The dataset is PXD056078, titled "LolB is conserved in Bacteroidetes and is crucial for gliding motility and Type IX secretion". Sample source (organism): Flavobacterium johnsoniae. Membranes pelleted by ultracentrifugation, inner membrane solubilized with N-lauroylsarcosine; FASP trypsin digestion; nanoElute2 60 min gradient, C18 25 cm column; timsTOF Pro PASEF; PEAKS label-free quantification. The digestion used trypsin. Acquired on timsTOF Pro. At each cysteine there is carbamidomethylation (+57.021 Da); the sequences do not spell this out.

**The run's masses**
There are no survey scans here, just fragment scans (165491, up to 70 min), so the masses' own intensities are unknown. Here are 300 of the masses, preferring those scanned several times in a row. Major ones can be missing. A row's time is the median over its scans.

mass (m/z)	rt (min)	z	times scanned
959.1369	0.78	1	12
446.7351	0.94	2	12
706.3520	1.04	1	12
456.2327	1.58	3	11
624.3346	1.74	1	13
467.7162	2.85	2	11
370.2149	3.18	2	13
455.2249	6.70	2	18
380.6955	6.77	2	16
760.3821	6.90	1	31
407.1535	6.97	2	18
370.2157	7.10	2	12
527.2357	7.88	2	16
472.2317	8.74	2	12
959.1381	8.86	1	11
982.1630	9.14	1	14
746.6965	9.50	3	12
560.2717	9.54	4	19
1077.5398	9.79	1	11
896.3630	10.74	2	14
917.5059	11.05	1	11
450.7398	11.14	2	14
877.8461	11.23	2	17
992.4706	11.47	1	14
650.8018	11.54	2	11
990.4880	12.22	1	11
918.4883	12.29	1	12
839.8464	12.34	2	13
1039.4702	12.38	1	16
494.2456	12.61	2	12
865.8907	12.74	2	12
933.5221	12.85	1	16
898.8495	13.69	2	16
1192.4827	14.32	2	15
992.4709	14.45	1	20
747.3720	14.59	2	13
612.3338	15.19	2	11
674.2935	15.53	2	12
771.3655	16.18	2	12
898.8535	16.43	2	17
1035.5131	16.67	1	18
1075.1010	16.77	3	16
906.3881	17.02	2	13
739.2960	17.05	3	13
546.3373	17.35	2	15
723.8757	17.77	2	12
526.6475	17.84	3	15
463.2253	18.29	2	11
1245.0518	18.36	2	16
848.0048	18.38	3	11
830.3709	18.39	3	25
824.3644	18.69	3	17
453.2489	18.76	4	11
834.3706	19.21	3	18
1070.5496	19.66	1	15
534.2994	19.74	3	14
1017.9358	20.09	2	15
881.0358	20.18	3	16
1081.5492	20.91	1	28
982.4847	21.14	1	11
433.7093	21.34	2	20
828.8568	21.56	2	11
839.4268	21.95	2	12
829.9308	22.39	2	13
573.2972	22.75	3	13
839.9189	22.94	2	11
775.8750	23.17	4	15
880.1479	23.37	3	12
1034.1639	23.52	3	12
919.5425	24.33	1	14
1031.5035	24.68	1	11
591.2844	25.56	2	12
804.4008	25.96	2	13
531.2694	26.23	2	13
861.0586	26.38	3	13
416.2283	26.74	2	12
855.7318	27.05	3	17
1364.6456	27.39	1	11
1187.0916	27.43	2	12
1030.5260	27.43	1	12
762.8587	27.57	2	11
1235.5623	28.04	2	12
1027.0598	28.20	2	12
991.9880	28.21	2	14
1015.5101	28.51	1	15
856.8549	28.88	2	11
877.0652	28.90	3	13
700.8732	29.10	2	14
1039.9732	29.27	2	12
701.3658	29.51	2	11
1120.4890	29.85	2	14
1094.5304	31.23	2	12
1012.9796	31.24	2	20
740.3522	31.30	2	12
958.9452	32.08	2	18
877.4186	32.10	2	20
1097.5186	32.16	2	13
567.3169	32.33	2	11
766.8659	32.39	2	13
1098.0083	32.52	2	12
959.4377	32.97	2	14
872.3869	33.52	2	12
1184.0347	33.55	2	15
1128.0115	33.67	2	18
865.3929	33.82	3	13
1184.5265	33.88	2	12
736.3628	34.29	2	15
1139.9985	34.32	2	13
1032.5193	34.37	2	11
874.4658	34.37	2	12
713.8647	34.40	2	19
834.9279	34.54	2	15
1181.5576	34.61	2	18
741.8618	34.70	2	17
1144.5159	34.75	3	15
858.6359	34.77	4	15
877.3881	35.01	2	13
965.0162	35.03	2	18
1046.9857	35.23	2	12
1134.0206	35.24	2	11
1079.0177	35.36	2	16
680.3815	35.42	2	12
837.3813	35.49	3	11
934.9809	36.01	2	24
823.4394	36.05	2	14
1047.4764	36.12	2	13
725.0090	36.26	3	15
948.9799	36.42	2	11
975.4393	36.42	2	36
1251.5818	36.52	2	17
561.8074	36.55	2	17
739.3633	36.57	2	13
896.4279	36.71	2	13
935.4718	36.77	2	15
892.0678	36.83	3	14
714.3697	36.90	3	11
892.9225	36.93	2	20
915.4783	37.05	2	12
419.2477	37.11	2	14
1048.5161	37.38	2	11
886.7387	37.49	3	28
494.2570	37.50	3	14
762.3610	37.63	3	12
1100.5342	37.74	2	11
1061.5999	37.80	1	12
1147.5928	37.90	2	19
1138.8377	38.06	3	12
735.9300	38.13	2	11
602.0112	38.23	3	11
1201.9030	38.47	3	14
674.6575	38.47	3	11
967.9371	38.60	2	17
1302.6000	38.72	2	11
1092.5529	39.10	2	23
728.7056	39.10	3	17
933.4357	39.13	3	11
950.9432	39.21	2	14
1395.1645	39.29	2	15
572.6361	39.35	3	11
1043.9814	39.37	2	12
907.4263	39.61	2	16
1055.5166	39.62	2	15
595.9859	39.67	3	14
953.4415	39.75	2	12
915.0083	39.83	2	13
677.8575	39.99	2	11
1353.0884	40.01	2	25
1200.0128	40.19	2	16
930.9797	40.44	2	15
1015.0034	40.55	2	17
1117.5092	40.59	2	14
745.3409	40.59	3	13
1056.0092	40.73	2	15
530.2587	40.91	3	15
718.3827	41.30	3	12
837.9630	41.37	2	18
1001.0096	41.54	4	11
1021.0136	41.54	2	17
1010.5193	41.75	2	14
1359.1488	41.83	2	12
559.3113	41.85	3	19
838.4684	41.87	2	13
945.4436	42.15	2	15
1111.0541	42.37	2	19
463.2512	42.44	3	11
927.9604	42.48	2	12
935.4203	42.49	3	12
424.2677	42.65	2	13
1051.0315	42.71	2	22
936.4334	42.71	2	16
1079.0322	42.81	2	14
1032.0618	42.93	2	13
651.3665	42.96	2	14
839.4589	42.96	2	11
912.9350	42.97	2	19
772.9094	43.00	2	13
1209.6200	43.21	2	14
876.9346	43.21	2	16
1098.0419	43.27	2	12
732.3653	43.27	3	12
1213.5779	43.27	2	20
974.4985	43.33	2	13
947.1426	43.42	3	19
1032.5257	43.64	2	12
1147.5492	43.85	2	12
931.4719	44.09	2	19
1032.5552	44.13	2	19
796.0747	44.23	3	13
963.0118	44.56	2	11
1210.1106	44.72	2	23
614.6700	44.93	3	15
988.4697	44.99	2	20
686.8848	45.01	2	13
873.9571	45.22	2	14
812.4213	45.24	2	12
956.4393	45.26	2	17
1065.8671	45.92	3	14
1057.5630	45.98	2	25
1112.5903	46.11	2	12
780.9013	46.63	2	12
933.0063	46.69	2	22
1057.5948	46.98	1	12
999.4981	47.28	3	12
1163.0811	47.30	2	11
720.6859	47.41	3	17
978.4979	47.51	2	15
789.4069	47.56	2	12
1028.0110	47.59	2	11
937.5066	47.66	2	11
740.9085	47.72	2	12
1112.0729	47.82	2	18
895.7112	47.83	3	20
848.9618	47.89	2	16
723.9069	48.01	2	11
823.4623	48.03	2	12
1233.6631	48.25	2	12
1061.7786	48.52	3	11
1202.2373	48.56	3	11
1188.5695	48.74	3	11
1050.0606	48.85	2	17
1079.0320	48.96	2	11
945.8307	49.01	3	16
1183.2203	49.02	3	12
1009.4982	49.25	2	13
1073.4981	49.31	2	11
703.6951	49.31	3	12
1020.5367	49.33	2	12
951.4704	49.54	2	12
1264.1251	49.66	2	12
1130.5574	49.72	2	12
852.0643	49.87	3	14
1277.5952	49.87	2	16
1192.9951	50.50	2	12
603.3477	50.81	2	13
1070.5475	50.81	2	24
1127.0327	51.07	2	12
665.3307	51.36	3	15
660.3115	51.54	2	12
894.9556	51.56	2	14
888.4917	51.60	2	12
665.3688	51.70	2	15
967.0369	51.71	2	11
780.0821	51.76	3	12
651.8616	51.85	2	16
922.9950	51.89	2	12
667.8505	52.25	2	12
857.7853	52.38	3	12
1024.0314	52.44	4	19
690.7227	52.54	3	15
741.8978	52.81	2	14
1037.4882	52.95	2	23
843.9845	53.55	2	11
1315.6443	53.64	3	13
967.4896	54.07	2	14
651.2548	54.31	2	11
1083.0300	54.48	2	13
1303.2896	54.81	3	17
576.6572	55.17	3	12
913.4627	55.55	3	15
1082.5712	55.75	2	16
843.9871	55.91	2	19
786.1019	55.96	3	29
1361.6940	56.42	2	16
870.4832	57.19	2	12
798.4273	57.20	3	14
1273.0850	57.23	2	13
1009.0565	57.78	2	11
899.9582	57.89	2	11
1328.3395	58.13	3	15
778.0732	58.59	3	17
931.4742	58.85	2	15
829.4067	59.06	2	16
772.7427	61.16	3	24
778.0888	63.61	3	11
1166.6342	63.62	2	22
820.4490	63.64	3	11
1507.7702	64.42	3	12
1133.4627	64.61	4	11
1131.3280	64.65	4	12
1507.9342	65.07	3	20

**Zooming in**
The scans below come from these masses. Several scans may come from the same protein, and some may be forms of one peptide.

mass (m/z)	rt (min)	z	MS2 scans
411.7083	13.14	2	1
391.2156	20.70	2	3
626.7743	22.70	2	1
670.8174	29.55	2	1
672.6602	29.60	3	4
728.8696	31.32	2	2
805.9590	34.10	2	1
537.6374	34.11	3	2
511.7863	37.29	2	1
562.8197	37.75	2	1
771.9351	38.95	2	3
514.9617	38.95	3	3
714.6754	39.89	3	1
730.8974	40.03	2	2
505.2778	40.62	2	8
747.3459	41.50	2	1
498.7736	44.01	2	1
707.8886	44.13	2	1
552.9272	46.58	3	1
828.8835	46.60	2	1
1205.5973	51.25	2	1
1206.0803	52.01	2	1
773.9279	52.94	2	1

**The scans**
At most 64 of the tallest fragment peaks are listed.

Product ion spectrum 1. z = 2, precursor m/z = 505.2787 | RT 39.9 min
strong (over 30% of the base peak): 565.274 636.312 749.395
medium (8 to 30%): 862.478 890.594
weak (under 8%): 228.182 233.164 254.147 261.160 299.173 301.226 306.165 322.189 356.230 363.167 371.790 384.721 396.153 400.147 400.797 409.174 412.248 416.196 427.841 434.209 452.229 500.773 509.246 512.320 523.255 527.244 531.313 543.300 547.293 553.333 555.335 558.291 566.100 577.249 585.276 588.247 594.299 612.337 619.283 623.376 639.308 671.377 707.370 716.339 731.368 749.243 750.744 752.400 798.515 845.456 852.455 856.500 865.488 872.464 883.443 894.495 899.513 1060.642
Leading candidate: FLLANEFR, probability 99%
Protein: RagB/SusD domain protein (Fjoh_1212, A5FKM3)
Fragment assignments: {"a2": 233.164, "b2": 261.160, "LAN internal": 299.173, "y2": 322.189, "b3-H2O": 356.230, "y3-NH3": 434.209, "y4": 565.274, "y5-NH3": 619.283, "y5": 636.312, "y6": 749.395, "y7-NH3": 845.456, "y7": 862.478}

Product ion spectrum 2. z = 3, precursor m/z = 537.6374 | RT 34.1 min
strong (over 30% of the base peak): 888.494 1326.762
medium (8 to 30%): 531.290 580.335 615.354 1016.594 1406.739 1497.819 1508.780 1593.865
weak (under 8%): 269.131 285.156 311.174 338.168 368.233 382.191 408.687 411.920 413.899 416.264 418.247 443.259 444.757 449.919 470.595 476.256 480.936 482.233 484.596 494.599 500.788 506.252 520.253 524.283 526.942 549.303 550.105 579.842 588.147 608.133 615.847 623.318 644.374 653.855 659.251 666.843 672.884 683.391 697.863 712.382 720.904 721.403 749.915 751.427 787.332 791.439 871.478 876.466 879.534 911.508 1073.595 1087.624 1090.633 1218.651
Leading candidate: LGNPAAAKPFIDQIR, probability 99%
Protein: RagB/SusD domain protein (Fjoh_1212, A5FKM3)
Fragment assignments: {"b3": 285.156, "PAAA internal": 311.174, "AAKP internal": 368.233, "y3": 416.264, "y7²⁺": 444.757, "y13³⁺": 480.936, "b6": 524.283, "y4": 531.290, "y10²⁺": 579.842, "y11²⁺": 615.354, "y5": 644.374, "y13-NH3²⁺": 712.382, "y13²⁺": 720.904, "y6": 791.439, "y7-NH3": 871.478, "y7": 888.494, "y8": 1016.594, "y9": 1087.624, "y12": 1326.762, "y14": 1497.819}

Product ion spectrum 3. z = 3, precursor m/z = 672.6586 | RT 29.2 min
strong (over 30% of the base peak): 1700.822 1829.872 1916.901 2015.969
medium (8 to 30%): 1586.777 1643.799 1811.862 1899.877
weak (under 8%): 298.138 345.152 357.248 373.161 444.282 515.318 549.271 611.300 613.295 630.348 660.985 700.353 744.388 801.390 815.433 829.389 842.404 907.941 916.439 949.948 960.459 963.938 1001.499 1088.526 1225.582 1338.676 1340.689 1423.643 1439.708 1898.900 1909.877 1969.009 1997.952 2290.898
Leading candidate: VSEGGFTLHSGEANDASPLK, probability 99%
Protein: RagB/SusD domain protein (Fjoh_1212, A5FKM3)
Fragment assignments: {"b3-H2O": 298.138, "y3": 357.248, "y4": 444.282, "y5": 515.318, "y12²⁺": 613.295, "y6": 630.348, "y7": 744.388, "y8": 815.433, "y17-NH3²⁺": 842.404, "y19-H2O²⁺": 949.948, "y10": 1001.499, "y11": 1088.526, "y12": 1225.582, "y13": 1338.676, "y14": 1439.708, "y15": 1586.777, "y16": 1643.799, "y17": 1700.822, "y18-H2O": 1811.862, "y18": 1829.872, "y19-H2O": 1898.900, "y19-NH3": 1899.877, "y19": 1916.901, "precursor": 2015.969}

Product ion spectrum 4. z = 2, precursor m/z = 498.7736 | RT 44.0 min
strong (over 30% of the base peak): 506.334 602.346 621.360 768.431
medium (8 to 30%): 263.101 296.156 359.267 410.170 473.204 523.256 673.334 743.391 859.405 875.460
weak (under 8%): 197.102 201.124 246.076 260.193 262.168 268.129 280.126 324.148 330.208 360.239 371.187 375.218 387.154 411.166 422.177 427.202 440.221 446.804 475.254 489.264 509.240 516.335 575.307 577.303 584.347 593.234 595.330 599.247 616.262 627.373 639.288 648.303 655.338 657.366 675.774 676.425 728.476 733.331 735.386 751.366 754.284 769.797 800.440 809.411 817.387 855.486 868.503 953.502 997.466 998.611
Leading candidate: EVFDFIVK, probability 99%
Protein: RagB/SusD domain protein (Fjoh_1212, A5FKM3)
Fragment assignments: {"a2": 201.124, "FD internal": 263.101, "y3": 359.267, "FDF internal": 410.170, "b4-H2O": 473.204, "DFIV internal": 475.254, "y4": 506.334, "VFDF internal": 509.240, "FDFI internal": 523.256, "y5": 621.360, "b6": 751.366, "y6": 768.431}

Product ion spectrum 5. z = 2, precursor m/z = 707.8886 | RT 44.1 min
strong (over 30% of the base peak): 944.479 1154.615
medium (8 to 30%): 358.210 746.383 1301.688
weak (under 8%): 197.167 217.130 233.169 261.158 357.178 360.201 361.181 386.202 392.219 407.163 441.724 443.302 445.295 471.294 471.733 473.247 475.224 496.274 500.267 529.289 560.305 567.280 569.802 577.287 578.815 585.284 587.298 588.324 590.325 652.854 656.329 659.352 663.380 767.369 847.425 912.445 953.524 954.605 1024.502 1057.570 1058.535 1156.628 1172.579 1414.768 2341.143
Leading candidate: LFPIPTSALDANR, probability 99%
Protein: RagB/SusD domain protein (Fjoh_1212, A5FKM3)
Fragment assignments: {"a2": 233.169, "b2": 261.158, "PTSA internal": 357.178, "b3": 358.210, "y3": 360.201, "a4": 443.302, "b4": 471.294, "y4": 475.224, "PIPTS internal": 496.274, "y10²⁺": 529.289, "PTSALD internal": 585.284, "y6": 659.352, "y7": 746.383, "y8": 847.425, "y9": 944.479, "y10": 1057.570, "y11": 1154.615, "y12": 1301.688, "precursor": 1414.768}

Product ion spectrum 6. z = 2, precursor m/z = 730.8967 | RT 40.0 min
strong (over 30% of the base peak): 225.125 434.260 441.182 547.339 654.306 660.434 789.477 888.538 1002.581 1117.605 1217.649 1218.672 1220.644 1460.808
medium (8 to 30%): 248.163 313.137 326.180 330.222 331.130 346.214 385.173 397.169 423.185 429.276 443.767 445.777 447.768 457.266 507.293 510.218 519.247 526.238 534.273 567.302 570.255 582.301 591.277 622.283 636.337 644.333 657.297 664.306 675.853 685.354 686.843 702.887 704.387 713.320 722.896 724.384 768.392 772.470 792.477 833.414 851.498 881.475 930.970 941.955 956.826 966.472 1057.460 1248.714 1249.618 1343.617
Leading candidate: ELTDNVELLSVTK, probability 99%
Protein: RagB/SusD domain protein (Fjoh_1212, A5FKM3)
Fragment assignments: {"b2-H2O": 225.125, "y2": 248.163, "y4": 434.260, "y5": 547.339, "b6-H2O": 654.306, "y6": 660.434, "y7": 789.477, "y8": 888.538, "y9": 1002.581, "y10": 1117.605, "y11": 1218.672}

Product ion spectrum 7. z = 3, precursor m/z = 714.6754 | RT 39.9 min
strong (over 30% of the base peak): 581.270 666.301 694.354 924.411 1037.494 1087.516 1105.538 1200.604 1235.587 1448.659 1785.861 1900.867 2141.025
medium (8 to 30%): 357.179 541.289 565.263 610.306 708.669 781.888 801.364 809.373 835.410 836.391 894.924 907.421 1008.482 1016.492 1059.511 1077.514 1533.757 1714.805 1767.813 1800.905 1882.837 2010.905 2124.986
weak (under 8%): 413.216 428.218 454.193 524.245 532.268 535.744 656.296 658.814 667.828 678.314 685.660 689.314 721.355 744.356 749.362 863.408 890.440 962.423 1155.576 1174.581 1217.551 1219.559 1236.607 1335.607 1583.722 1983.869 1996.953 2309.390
Leading candidate: AGLDALDHNPTLDDIYNER, probability 99%
Protein: RagB/SusD domain protein (Fjoh_1212, A5FKM3)
Fragment assignments: {"b4": 357.179, "b5": 428.218, "y7-NH3²⁺": 454.193, "b6": 541.289, "y4": 581.270, "b13-NH3²⁺": 658.814, "y5": 694.354, "precursor-H2O³⁺": 708.669, "y13²⁺": 801.364, "y6": 809.373, "b9": 907.421, "y7": 924.411, "y8": 1037.494, "b11-H2O": 1087.516, "b11": 1105.538, "b12-H2O": 1200.604, "y10": 1235.587, "b14": 1448.659, "y13-H2O": 1583.722, "y14": 1714.805, "y15-H2O": 1767.813, "y15": 1785.861, "y16-H2O": 1882.837, "y16": 1900.867, "y17-NH3": 1996.953}

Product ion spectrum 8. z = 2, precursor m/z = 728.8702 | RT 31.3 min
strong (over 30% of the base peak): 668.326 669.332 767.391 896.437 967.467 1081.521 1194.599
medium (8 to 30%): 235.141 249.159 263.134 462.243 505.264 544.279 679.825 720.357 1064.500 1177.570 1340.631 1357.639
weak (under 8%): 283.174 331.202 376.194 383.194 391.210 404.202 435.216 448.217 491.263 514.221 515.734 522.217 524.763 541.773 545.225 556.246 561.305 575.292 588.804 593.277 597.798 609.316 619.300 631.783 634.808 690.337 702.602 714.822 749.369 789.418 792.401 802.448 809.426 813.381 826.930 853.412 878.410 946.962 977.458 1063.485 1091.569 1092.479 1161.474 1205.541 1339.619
Leading candidate: VYLNAEVYTGEAK, probability 99%
Protein: RagB/SusD domain protein (Fjoh_1212, A5FKM3)
Fragment assignments: {"a2": 235.141, "b2": 263.134, "y5": 505.264, "b5-NH3": 544.279, "b5": 561.305, "y11-H2O²⁺": 588.804, "y11²⁺": 597.798, "y6": 668.326, "b6": 690.337, "precursor-NH3²⁺": 720.357, "y7-H2O": 749.369, "y7": 767.391, "b7": 789.418, "y8-H2O": 878.410, "y8": 896.437, "y9": 967.467, "y10-H2O": 1063.485, "y10-NH3": 1064.500, "y10": 1081.521, "y11-NH3": 1177.570, "y11": 1194.599, "y12-NH3": 1340.631, "y12": 1357.639}

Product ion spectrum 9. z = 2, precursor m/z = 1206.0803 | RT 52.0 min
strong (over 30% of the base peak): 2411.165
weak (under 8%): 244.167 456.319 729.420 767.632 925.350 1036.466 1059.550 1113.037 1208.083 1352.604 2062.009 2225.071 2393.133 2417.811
Leading candidate: SVYGPQGTNMFGLSGWN(+0.98)GTIVPK, probability 85%
Protein: RagB/SusD domain protein (Fjoh_1212, A5FKM3)
Fragment assignments: {"y2": 244.167, "y4": 456.319, "y7": 729.420, "y10": 1059.550, "y21²⁺": 1113.037, "y20": 2062.009, "y21": 2225.071, "precursor": 2411.165}

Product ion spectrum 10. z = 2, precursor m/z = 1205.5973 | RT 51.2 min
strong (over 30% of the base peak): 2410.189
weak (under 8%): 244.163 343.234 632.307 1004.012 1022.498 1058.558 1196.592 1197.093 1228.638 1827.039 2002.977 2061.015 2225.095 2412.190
Leading candidate: SVYGPQGTNMFGLSGWNGTIVPK, probability 60%
Protein: RagB/SusD domain protein (Fjoh_1212, A5FKM3), if the peptide is right
Fragment assignments: {"y2": 244.163, "y3": 343.234, "b6": 632.307, "y20-NH3²⁺": 1022.498, "y10": 1058.558, "precursor-H2O²⁺": 1196.592, "precursor-NH3²⁺": 1197.093, "y20": 2061.015, "precursor": 2410.189}

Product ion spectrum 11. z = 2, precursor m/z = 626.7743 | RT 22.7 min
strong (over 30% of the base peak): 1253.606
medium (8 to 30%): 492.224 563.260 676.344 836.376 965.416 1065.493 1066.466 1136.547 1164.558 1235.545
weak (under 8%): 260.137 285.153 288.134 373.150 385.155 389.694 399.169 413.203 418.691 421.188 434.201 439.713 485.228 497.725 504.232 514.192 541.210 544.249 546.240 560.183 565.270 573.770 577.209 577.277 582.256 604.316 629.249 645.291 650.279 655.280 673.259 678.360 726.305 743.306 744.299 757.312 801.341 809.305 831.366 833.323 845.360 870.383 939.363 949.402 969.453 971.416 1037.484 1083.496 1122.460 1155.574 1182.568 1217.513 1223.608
Leading candidate: WTECLAACNK, probability 99%
Protein: RagB/SusD domain protein (Fjoh_1212, A5FKM3)
Fragment assignments: {"a2": 260.137, "b2": 288.134, "b3-H2O": 399.169, "y7²⁺": 418.691, "y3": 421.188, "y4": 492.224, "y5": 563.260, "b4": 577.209, "y6": 676.344, "y7": 836.376, "y8": 965.416, "y9": 1066.466}

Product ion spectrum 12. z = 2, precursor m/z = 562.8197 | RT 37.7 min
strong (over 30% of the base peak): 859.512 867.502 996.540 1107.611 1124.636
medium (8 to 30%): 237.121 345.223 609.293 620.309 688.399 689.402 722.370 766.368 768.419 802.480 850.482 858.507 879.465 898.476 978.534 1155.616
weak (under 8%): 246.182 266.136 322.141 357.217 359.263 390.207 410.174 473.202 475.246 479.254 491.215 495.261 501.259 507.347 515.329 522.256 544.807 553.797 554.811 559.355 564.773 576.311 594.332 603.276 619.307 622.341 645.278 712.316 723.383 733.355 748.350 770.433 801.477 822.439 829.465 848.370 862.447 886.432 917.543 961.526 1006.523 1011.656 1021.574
Against scan 4, the neutral mass is about 128.09 Da heavier. Shared peaks include scan 4's y3 and y6. Shifted by that mass: that scan's b6 to 879.465 (b7 here).
Leading candidate: KEVFDFIVK, probability 99%
Protein: RagB/SusD domain protein (Fjoh_1212, A5FKM3)
Fragment assignments: {"y2": 246.182, "b3": 357.217, "y3": 359.263, "FDF internal": 410.174, "EVFD internal": 491.215, "b5": 619.307, "b6": 766.368, "y6": 768.419, "y7-NH3": 850.482, "b7-NH3": 862.447, "y7": 867.502, "b7": 879.465, "b8": 978.534, "y8": 996.540, "precursor": 1124.636}

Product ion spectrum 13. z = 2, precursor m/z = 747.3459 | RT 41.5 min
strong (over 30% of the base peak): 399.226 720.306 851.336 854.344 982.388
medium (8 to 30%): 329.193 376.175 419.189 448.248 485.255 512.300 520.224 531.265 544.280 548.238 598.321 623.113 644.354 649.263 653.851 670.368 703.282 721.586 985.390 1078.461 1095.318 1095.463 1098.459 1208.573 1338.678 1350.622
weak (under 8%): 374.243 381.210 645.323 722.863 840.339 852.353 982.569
Leading candidate: ADVILMMAECNAR, probability 99%
Protein: RagB/SusD domain protein (Fjoh_1212, A5FKM3)
Fragment assignments: {"b4-H2O": 381.210, "b4": 399.226, "b5": 512.300, "y4": 520.224, "y9²⁺": 548.238, "y11-H2O²⁺": 645.323, "y5": 649.263, "y6-NH3": 703.282, "y6": 720.306, "y7": 851.336, "y8": 982.388, "y9-NH3": 1078.461, "y9": 1095.463, "y10": 1208.573}

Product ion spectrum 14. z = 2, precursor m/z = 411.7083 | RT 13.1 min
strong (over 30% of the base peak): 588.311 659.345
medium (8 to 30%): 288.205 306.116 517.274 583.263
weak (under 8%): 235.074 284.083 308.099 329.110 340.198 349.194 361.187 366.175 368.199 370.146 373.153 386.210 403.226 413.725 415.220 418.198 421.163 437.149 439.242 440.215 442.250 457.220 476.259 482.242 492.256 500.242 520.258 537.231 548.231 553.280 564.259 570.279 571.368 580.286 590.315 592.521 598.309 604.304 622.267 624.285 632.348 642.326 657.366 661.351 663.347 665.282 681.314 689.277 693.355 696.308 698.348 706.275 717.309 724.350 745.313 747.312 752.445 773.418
Leading candidate: YAANDIR, probability 99%
Protein: RagB/SusD domain protein (Fjoh_1212, A5FKM3)
Fragment assignments: {"y2": 288.205, "y3-NH3": 386.210, "y3": 403.226, "y4-NH3": 500.242, "y4": 517.274, "y5": 588.311, "y6-NH3": 642.326, "y6": 659.345}

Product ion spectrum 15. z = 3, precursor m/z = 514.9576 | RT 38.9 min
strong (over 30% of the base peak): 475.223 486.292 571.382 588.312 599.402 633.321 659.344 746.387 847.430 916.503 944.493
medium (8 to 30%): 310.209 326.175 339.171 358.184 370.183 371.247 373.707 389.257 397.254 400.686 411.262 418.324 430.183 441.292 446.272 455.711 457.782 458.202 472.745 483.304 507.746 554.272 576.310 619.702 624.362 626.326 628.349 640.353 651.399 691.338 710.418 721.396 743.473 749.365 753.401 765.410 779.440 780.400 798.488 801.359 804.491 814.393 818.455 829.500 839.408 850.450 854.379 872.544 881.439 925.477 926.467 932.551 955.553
Compared with scan 5, the neutral mass is about 128.09 Da heavier. Shared peaks include scan 5's y4, y6, y7, y8 and y9. Moved by the same mass: scan 5's b2 to 389.257 (b3 here).
Leading candidate: KLFPIPTSALDANR, probability 99%
Protein: RagB/SusD domain protein (Fjoh_1212, A5FKM3)
Fragment assignments: {"b3-H2O": 371.247, "b3": 389.257, "y4-NH3": 458.202, "y9²⁺": 472.745, "y4": 475.223, "y5": 588.312, "b5": 599.402, "y6": 659.344, "y7": 746.387, "y8": 847.430, "y9-H2O": 926.467, "y9": 944.493, "b9": 955.553}

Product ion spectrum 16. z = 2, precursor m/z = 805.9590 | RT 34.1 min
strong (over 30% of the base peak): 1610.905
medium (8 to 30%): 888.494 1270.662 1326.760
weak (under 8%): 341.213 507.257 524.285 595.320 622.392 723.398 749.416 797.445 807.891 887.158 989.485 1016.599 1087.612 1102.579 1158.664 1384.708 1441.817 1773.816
Same neutral mass as scan 2, in a different charge state and at about the same time. Shared peaks include that scan's b6, y7, y8, y9 and y12.
Leading candidate: LGNPAAAKPFIDQIR, probability 90%
Protein: RagB/SusD domain protein (Fjoh_1212, A5FKM3)
Fragment assignments: {"b6-NH3": 507.257, "b6": 524.285, "b7": 595.320, "y14²⁺": 749.416, "precursor-NH3²⁺": 797.445, "y7": 888.494, "y8": 1016.599, "y9": 1087.612, "y10": 1158.664, "y12": 1326.760, "precursor": 1610.905}
Probable co-eluting peptide: LLNPAIGNETLQEAK [z=2] - b6 622.392, y10 1102.579, y12 1270.662, y13 1384.708

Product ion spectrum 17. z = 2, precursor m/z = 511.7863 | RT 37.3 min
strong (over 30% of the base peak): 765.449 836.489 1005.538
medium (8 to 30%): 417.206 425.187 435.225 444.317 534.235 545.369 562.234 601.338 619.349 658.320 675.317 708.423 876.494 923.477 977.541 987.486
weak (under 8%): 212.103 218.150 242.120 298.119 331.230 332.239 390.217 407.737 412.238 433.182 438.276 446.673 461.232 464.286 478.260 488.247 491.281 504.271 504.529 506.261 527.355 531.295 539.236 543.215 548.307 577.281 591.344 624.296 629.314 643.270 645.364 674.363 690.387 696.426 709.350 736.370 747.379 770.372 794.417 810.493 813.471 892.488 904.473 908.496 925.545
Leading candidate: WAGYTLLAK, probability 99%
Protein: RagB/SusD domain protein (Fjoh_1212, A5FKM3)
Fragment assignments: {"y2": 218.150, "y3": 331.230, "GYTL internal": 435.225, "y4": 444.317, "y5-H2O": 527.355, "y5": 545.369, "y6": 708.423, "y7": 765.449, "y8": 836.489}

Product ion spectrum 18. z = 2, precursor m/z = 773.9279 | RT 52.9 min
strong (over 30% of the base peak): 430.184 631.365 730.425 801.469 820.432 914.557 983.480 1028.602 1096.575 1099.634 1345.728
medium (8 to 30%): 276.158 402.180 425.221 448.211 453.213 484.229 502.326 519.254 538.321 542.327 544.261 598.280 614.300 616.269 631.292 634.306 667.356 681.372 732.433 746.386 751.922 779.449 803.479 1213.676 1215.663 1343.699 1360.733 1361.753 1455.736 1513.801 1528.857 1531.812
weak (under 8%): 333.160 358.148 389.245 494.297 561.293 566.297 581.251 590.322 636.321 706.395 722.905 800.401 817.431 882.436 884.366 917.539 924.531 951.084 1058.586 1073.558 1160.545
Leading candidate: SVFNANLAVELLEK, probability 99%
Protein: RagB/SusD domain protein (Fjoh_1212, A5FKM3)
Fragment assignments: {"y2": 276.158, "y3": 389.245, "b4": 448.211, "y4": 502.326, "b5": 519.254, "b6-NH3": 616.269, "y5": 631.365, "y6": 730.425, "b7": 746.386, "b8-NH3": 800.401, "y7": 801.469, "b8": 817.431, "y8": 914.557, "y9": 1028.602, "y10": 1099.634, "y11": 1213.676, "y12-NH3": 1343.699, "y12": 1360.733}

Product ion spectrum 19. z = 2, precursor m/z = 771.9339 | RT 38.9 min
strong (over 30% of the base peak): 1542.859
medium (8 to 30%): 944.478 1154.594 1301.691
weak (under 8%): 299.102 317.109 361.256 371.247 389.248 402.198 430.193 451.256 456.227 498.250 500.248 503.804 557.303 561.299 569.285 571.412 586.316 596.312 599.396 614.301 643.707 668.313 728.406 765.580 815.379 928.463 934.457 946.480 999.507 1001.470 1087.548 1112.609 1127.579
The same neutral mass as scan 15, in a different charge state and at about the same time. The peaks in common include that scan's b3, b5 and y9.
Leading candidate: KLFPIPTSALDANR, probability 60%
Protein: RagB/SusD domain protein (Fjoh_1212, A5FKM3), if the peptide is right
Fragment assignments: {"a3": 361.256, "b3-H2O": 371.247, "b3": 389.248, "b5": 599.396, "y9": 944.478, "y11": 1154.594, "y12": 1301.691, "precursor": 1542.859}
Probable co-eluting peptide: DSNIIAIFPDHGSR [z=2] - b3 317.109, b4 430.193, y4 456.227, y6 668.313, y7 815.379, y8 928.463

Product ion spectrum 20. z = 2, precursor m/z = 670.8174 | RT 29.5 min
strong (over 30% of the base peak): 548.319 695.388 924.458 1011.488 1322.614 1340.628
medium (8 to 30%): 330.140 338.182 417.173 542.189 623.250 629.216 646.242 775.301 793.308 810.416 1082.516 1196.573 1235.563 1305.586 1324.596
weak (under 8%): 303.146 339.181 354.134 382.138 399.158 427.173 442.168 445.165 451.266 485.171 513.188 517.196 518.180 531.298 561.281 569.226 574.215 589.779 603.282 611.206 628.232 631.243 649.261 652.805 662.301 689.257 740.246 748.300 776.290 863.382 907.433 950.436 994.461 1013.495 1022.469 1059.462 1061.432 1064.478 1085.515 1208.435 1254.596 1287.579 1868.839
Leading candidate: SGGGASNDFPIYR, probability 99%
Protein: RagB/SusD domain protein (Fjoh_1212, A5FKM3)
Fragment assignments: {"b5": 330.140, "y2": 338.182, "b6-H2O": 399.158, "b6": 417.173, "y3": 451.266, "y4-NH3": 531.298, "y4": 548.319, "y11-H2O²⁺": 589.779, "b8-H2O": 628.232, "b8-NH3": 629.216, "b8": 646.242, "precursor-NH3²⁺": 662.301, "y5": 695.388, "b9-H2O": 775.301, "b9-NH3": 776.290, "b9": 793.308, "y6": 810.416, "y7-NH3": 907.433, "y7": 924.458, "y8-NH3": 994.461, "y8": 1011.488, "y9": 1082.516, "y11": 1196.573, "precursor": 1340.628}

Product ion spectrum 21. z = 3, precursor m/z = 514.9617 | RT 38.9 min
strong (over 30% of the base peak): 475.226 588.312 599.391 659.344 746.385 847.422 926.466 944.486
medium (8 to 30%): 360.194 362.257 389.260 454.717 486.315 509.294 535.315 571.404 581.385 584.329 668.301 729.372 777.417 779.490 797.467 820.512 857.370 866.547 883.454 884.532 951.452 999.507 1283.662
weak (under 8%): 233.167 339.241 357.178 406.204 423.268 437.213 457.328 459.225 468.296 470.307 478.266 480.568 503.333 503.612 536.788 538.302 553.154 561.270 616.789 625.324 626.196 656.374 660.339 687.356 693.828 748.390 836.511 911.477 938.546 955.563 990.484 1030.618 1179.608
The same precursor as scan 15 and at about the same time. Shared peaks include scan 15's b5, b9, y4, y5, y6, y7, y8 and y9.
Leading candidate: KLFPIPTSALDANR, probability 99%
Protein: RagB/SusD domain protein (Fjoh_1212, A5FKM3)
Fragment assignments: {"PTSA internal": 357.178, "y3": 360.194, "b3": 389.260, "b4-H2O": 468.296, "y4": 475.226, "b4": 486.315, "precursor-NH3³⁺": 509.294, "b5-H2O": 581.385, "y5": 588.312, "b5": 599.391, "y6": 659.344, "y7": 746.385, "b7-H2O": 779.490, "y8": 847.422, "b8": 884.532, "y9-H2O": 926.466, "b9-NH3": 938.546, "y9": 944.486, "b9": 955.563, "y12-H2O": 1283.662}

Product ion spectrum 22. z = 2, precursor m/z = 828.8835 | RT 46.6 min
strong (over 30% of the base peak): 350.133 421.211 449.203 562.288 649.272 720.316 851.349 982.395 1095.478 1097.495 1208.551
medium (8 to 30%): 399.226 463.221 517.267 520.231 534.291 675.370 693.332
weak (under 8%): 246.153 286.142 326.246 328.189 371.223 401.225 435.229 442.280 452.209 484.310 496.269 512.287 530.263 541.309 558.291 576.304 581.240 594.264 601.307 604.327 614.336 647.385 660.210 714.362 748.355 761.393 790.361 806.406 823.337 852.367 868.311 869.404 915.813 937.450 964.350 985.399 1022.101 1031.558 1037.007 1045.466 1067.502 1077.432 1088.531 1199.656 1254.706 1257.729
Relative to scan 13, the neutral mass is about 163.08 Da heavier. Recurring here: that scan's y4, y5, y6, y7, y8, y9 and y10. Shifted by that mass: scan 13's b4 to 562.288 (b5 here), b5 to 675.370 (b6 here).
Leading candidate: YADVILMMAECNAR, probability 99%
Protein: RagB/SusD domain protein (Fjoh_1212, A5FKM3)
Fragment assignments: {"y2": 246.153, "ADV internal": 286.142, "VIL internal": 326.246, "DVI internal": 328.189, "b3": 350.133, "ADVI internal": 399.226, "a4": 421.211, "b4": 449.203, "y4": 520.231, "a5": 534.291, "b5": 562.288, "y5": 649.272, "b6": 675.370, "y6": 720.316, "b7": 806.406, "y7": 851.349, "b8": 937.450, "y8": 982.395, "y9": 1095.478, "y10": 1208.551}

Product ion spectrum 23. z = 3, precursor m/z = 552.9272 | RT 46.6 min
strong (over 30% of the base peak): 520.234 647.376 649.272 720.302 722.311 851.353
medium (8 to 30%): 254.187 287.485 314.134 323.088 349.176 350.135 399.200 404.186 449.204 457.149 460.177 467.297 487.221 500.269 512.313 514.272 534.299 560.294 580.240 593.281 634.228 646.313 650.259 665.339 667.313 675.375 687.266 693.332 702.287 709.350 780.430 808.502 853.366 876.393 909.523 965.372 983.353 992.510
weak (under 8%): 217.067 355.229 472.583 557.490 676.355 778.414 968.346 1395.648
Same neutral mass as scan 22, at another charge and at about the same time. Recurring here: scan 22's b3, b4, b6, y4, y5, y6 and y7.
Leading candidate: YADVILMMAECNAR, probability 99%
Protein: RagB/SusD domain protein (Fjoh_1212, A5FKM3)
Fragment assignments: {"b3": 350.135, "b4": 449.204, "y4": 520.234, "a6": 647.376, "y5": 649.272, "b6": 675.375, "y6": 720.302, "y7": 851.353, "y8-NH3": 965.372}

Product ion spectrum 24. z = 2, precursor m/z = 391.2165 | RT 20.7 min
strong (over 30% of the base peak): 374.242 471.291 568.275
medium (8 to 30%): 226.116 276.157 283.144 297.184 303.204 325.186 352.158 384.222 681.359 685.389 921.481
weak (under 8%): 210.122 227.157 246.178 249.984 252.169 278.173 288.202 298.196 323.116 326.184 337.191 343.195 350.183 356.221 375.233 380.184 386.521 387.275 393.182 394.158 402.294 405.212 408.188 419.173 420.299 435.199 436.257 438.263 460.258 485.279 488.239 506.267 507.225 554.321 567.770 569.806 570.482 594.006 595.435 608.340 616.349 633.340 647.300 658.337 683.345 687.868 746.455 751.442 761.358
Leading candidate: FYPAGVK, probability 95%
Protein: RagB/SusD domain protein (Fjoh_1212, A5FKM3)
Fragment assignments: {"PAG internal": 226.116, "y2": 246.178, "a2": 283.144, "y3": 303.204, "PAGV internal": 325.186, "y4": 374.242, "b3": 408.188, "y5": 471.291}

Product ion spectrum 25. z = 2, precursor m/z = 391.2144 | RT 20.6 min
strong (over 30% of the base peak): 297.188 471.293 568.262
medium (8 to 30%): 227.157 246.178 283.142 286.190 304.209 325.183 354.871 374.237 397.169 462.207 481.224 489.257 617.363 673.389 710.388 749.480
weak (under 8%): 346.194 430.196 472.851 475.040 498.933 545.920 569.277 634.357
Same precursor as scan 24 and at about the same time. Shared peaks include scan 24's y2, y4 and y5.
Leading candidate: FYPAGVK, probability 99%
Protein: RagB/SusD domain protein (Fjoh_1212, A5FKM3)
Fragment assignments: {"y2": 246.178, "a2": 283.142, "y4": 374.237, "y5": 471.293, "y6": 634.357}

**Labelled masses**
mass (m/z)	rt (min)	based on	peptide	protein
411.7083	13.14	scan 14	YAANDIR	RagB/SusD domain protein (A5FKM3)
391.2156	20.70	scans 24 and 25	FYPAGVK	RagB/SusD domain protein (A5FKM3)
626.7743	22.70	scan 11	WTECLAACNK	RagB/SusD domain protein (A5FKM3)
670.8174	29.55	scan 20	SGGGASNDFPIYR	RagB/SusD domain protein (A5FKM3)
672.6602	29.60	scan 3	VSEGGFTLHSGEANDASPLK	RagB/SusD domain protein (A5FKM3)
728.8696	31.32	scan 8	VYLNAEVYTGEAK	RagB/SusD domain protein (A5FKM3)
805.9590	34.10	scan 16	LGNPAAAKPFIDQIR	RagB/SusD domain protein (A5FKM3)
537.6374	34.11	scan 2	LGNPAAAKPFIDQIR	RagB/SusD domain protein (A5FKM3)
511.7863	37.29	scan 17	WAGYTLLAK	RagB/SusD domain protein (A5FKM3)
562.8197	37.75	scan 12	KEVFDFIVK	RagB/SusD domain protein (A5FKM3)
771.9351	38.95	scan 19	KLFPIPTSALDANR (uncertain)	RagB/SusD domain protein (A5FKM3), if the peptide is right
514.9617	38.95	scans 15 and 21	KLFPIPTSALDANR	RagB/SusD domain protein (A5FKM3)
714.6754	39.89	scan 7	AGLDALDHNPTLDDIYNER	RagB/SusD domain protein (A5FKM3)
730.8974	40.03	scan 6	ELTDNVELLSVTK	RagB/SusD domain protein (A5FKM3)
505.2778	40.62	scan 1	FLLANEFR	RagB/SusD domain protein (A5FKM3)
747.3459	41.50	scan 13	ADVILMMAECNAR	RagB/SusD domain protein (A5FKM3)
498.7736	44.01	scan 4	EVFDFIVK	RagB/SusD domain protein (A5FKM3)
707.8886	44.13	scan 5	LFPIPTSALDANR	RagB/SusD domain protein (A5FKM3)
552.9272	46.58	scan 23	YADVILMMAECNAR	RagB/SusD domain protein (A5FKM3)
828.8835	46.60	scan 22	YADVILMMAECNAR	RagB/SusD domain protein (A5FKM3)
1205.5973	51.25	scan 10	SVYGPQGTNMFGLSGWNGTIVPK (uncertain)	RagB/SusD domain protein (A5FKM3), if the peptide is right
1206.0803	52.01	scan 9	SVYGPQGTNMFGLSGWN(+0.98)GTIVPK	RagB/SusD domain protein (A5FKM3)
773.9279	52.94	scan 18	SVFNANLAVELLEK	RagB/SusD domain protein (A5FKM3)

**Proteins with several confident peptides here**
- Scans 1, 2, 3, 4, 5, 6, 7, 8, 9, 11, 12, 13, 14, 15, 16, 17, 18, 20, 21, 22, 23, 24 and 25: 19 peptides of RagB/SusD domain protein (Fjoh_1212, A5FKM3). These scans cover residues 125-138, 186-207, 218-269, 305-327, 333-339, 377-425, 428-446, 466-473 and 481-494 of its 502 residues. Scans 10 and 19 may belong here too.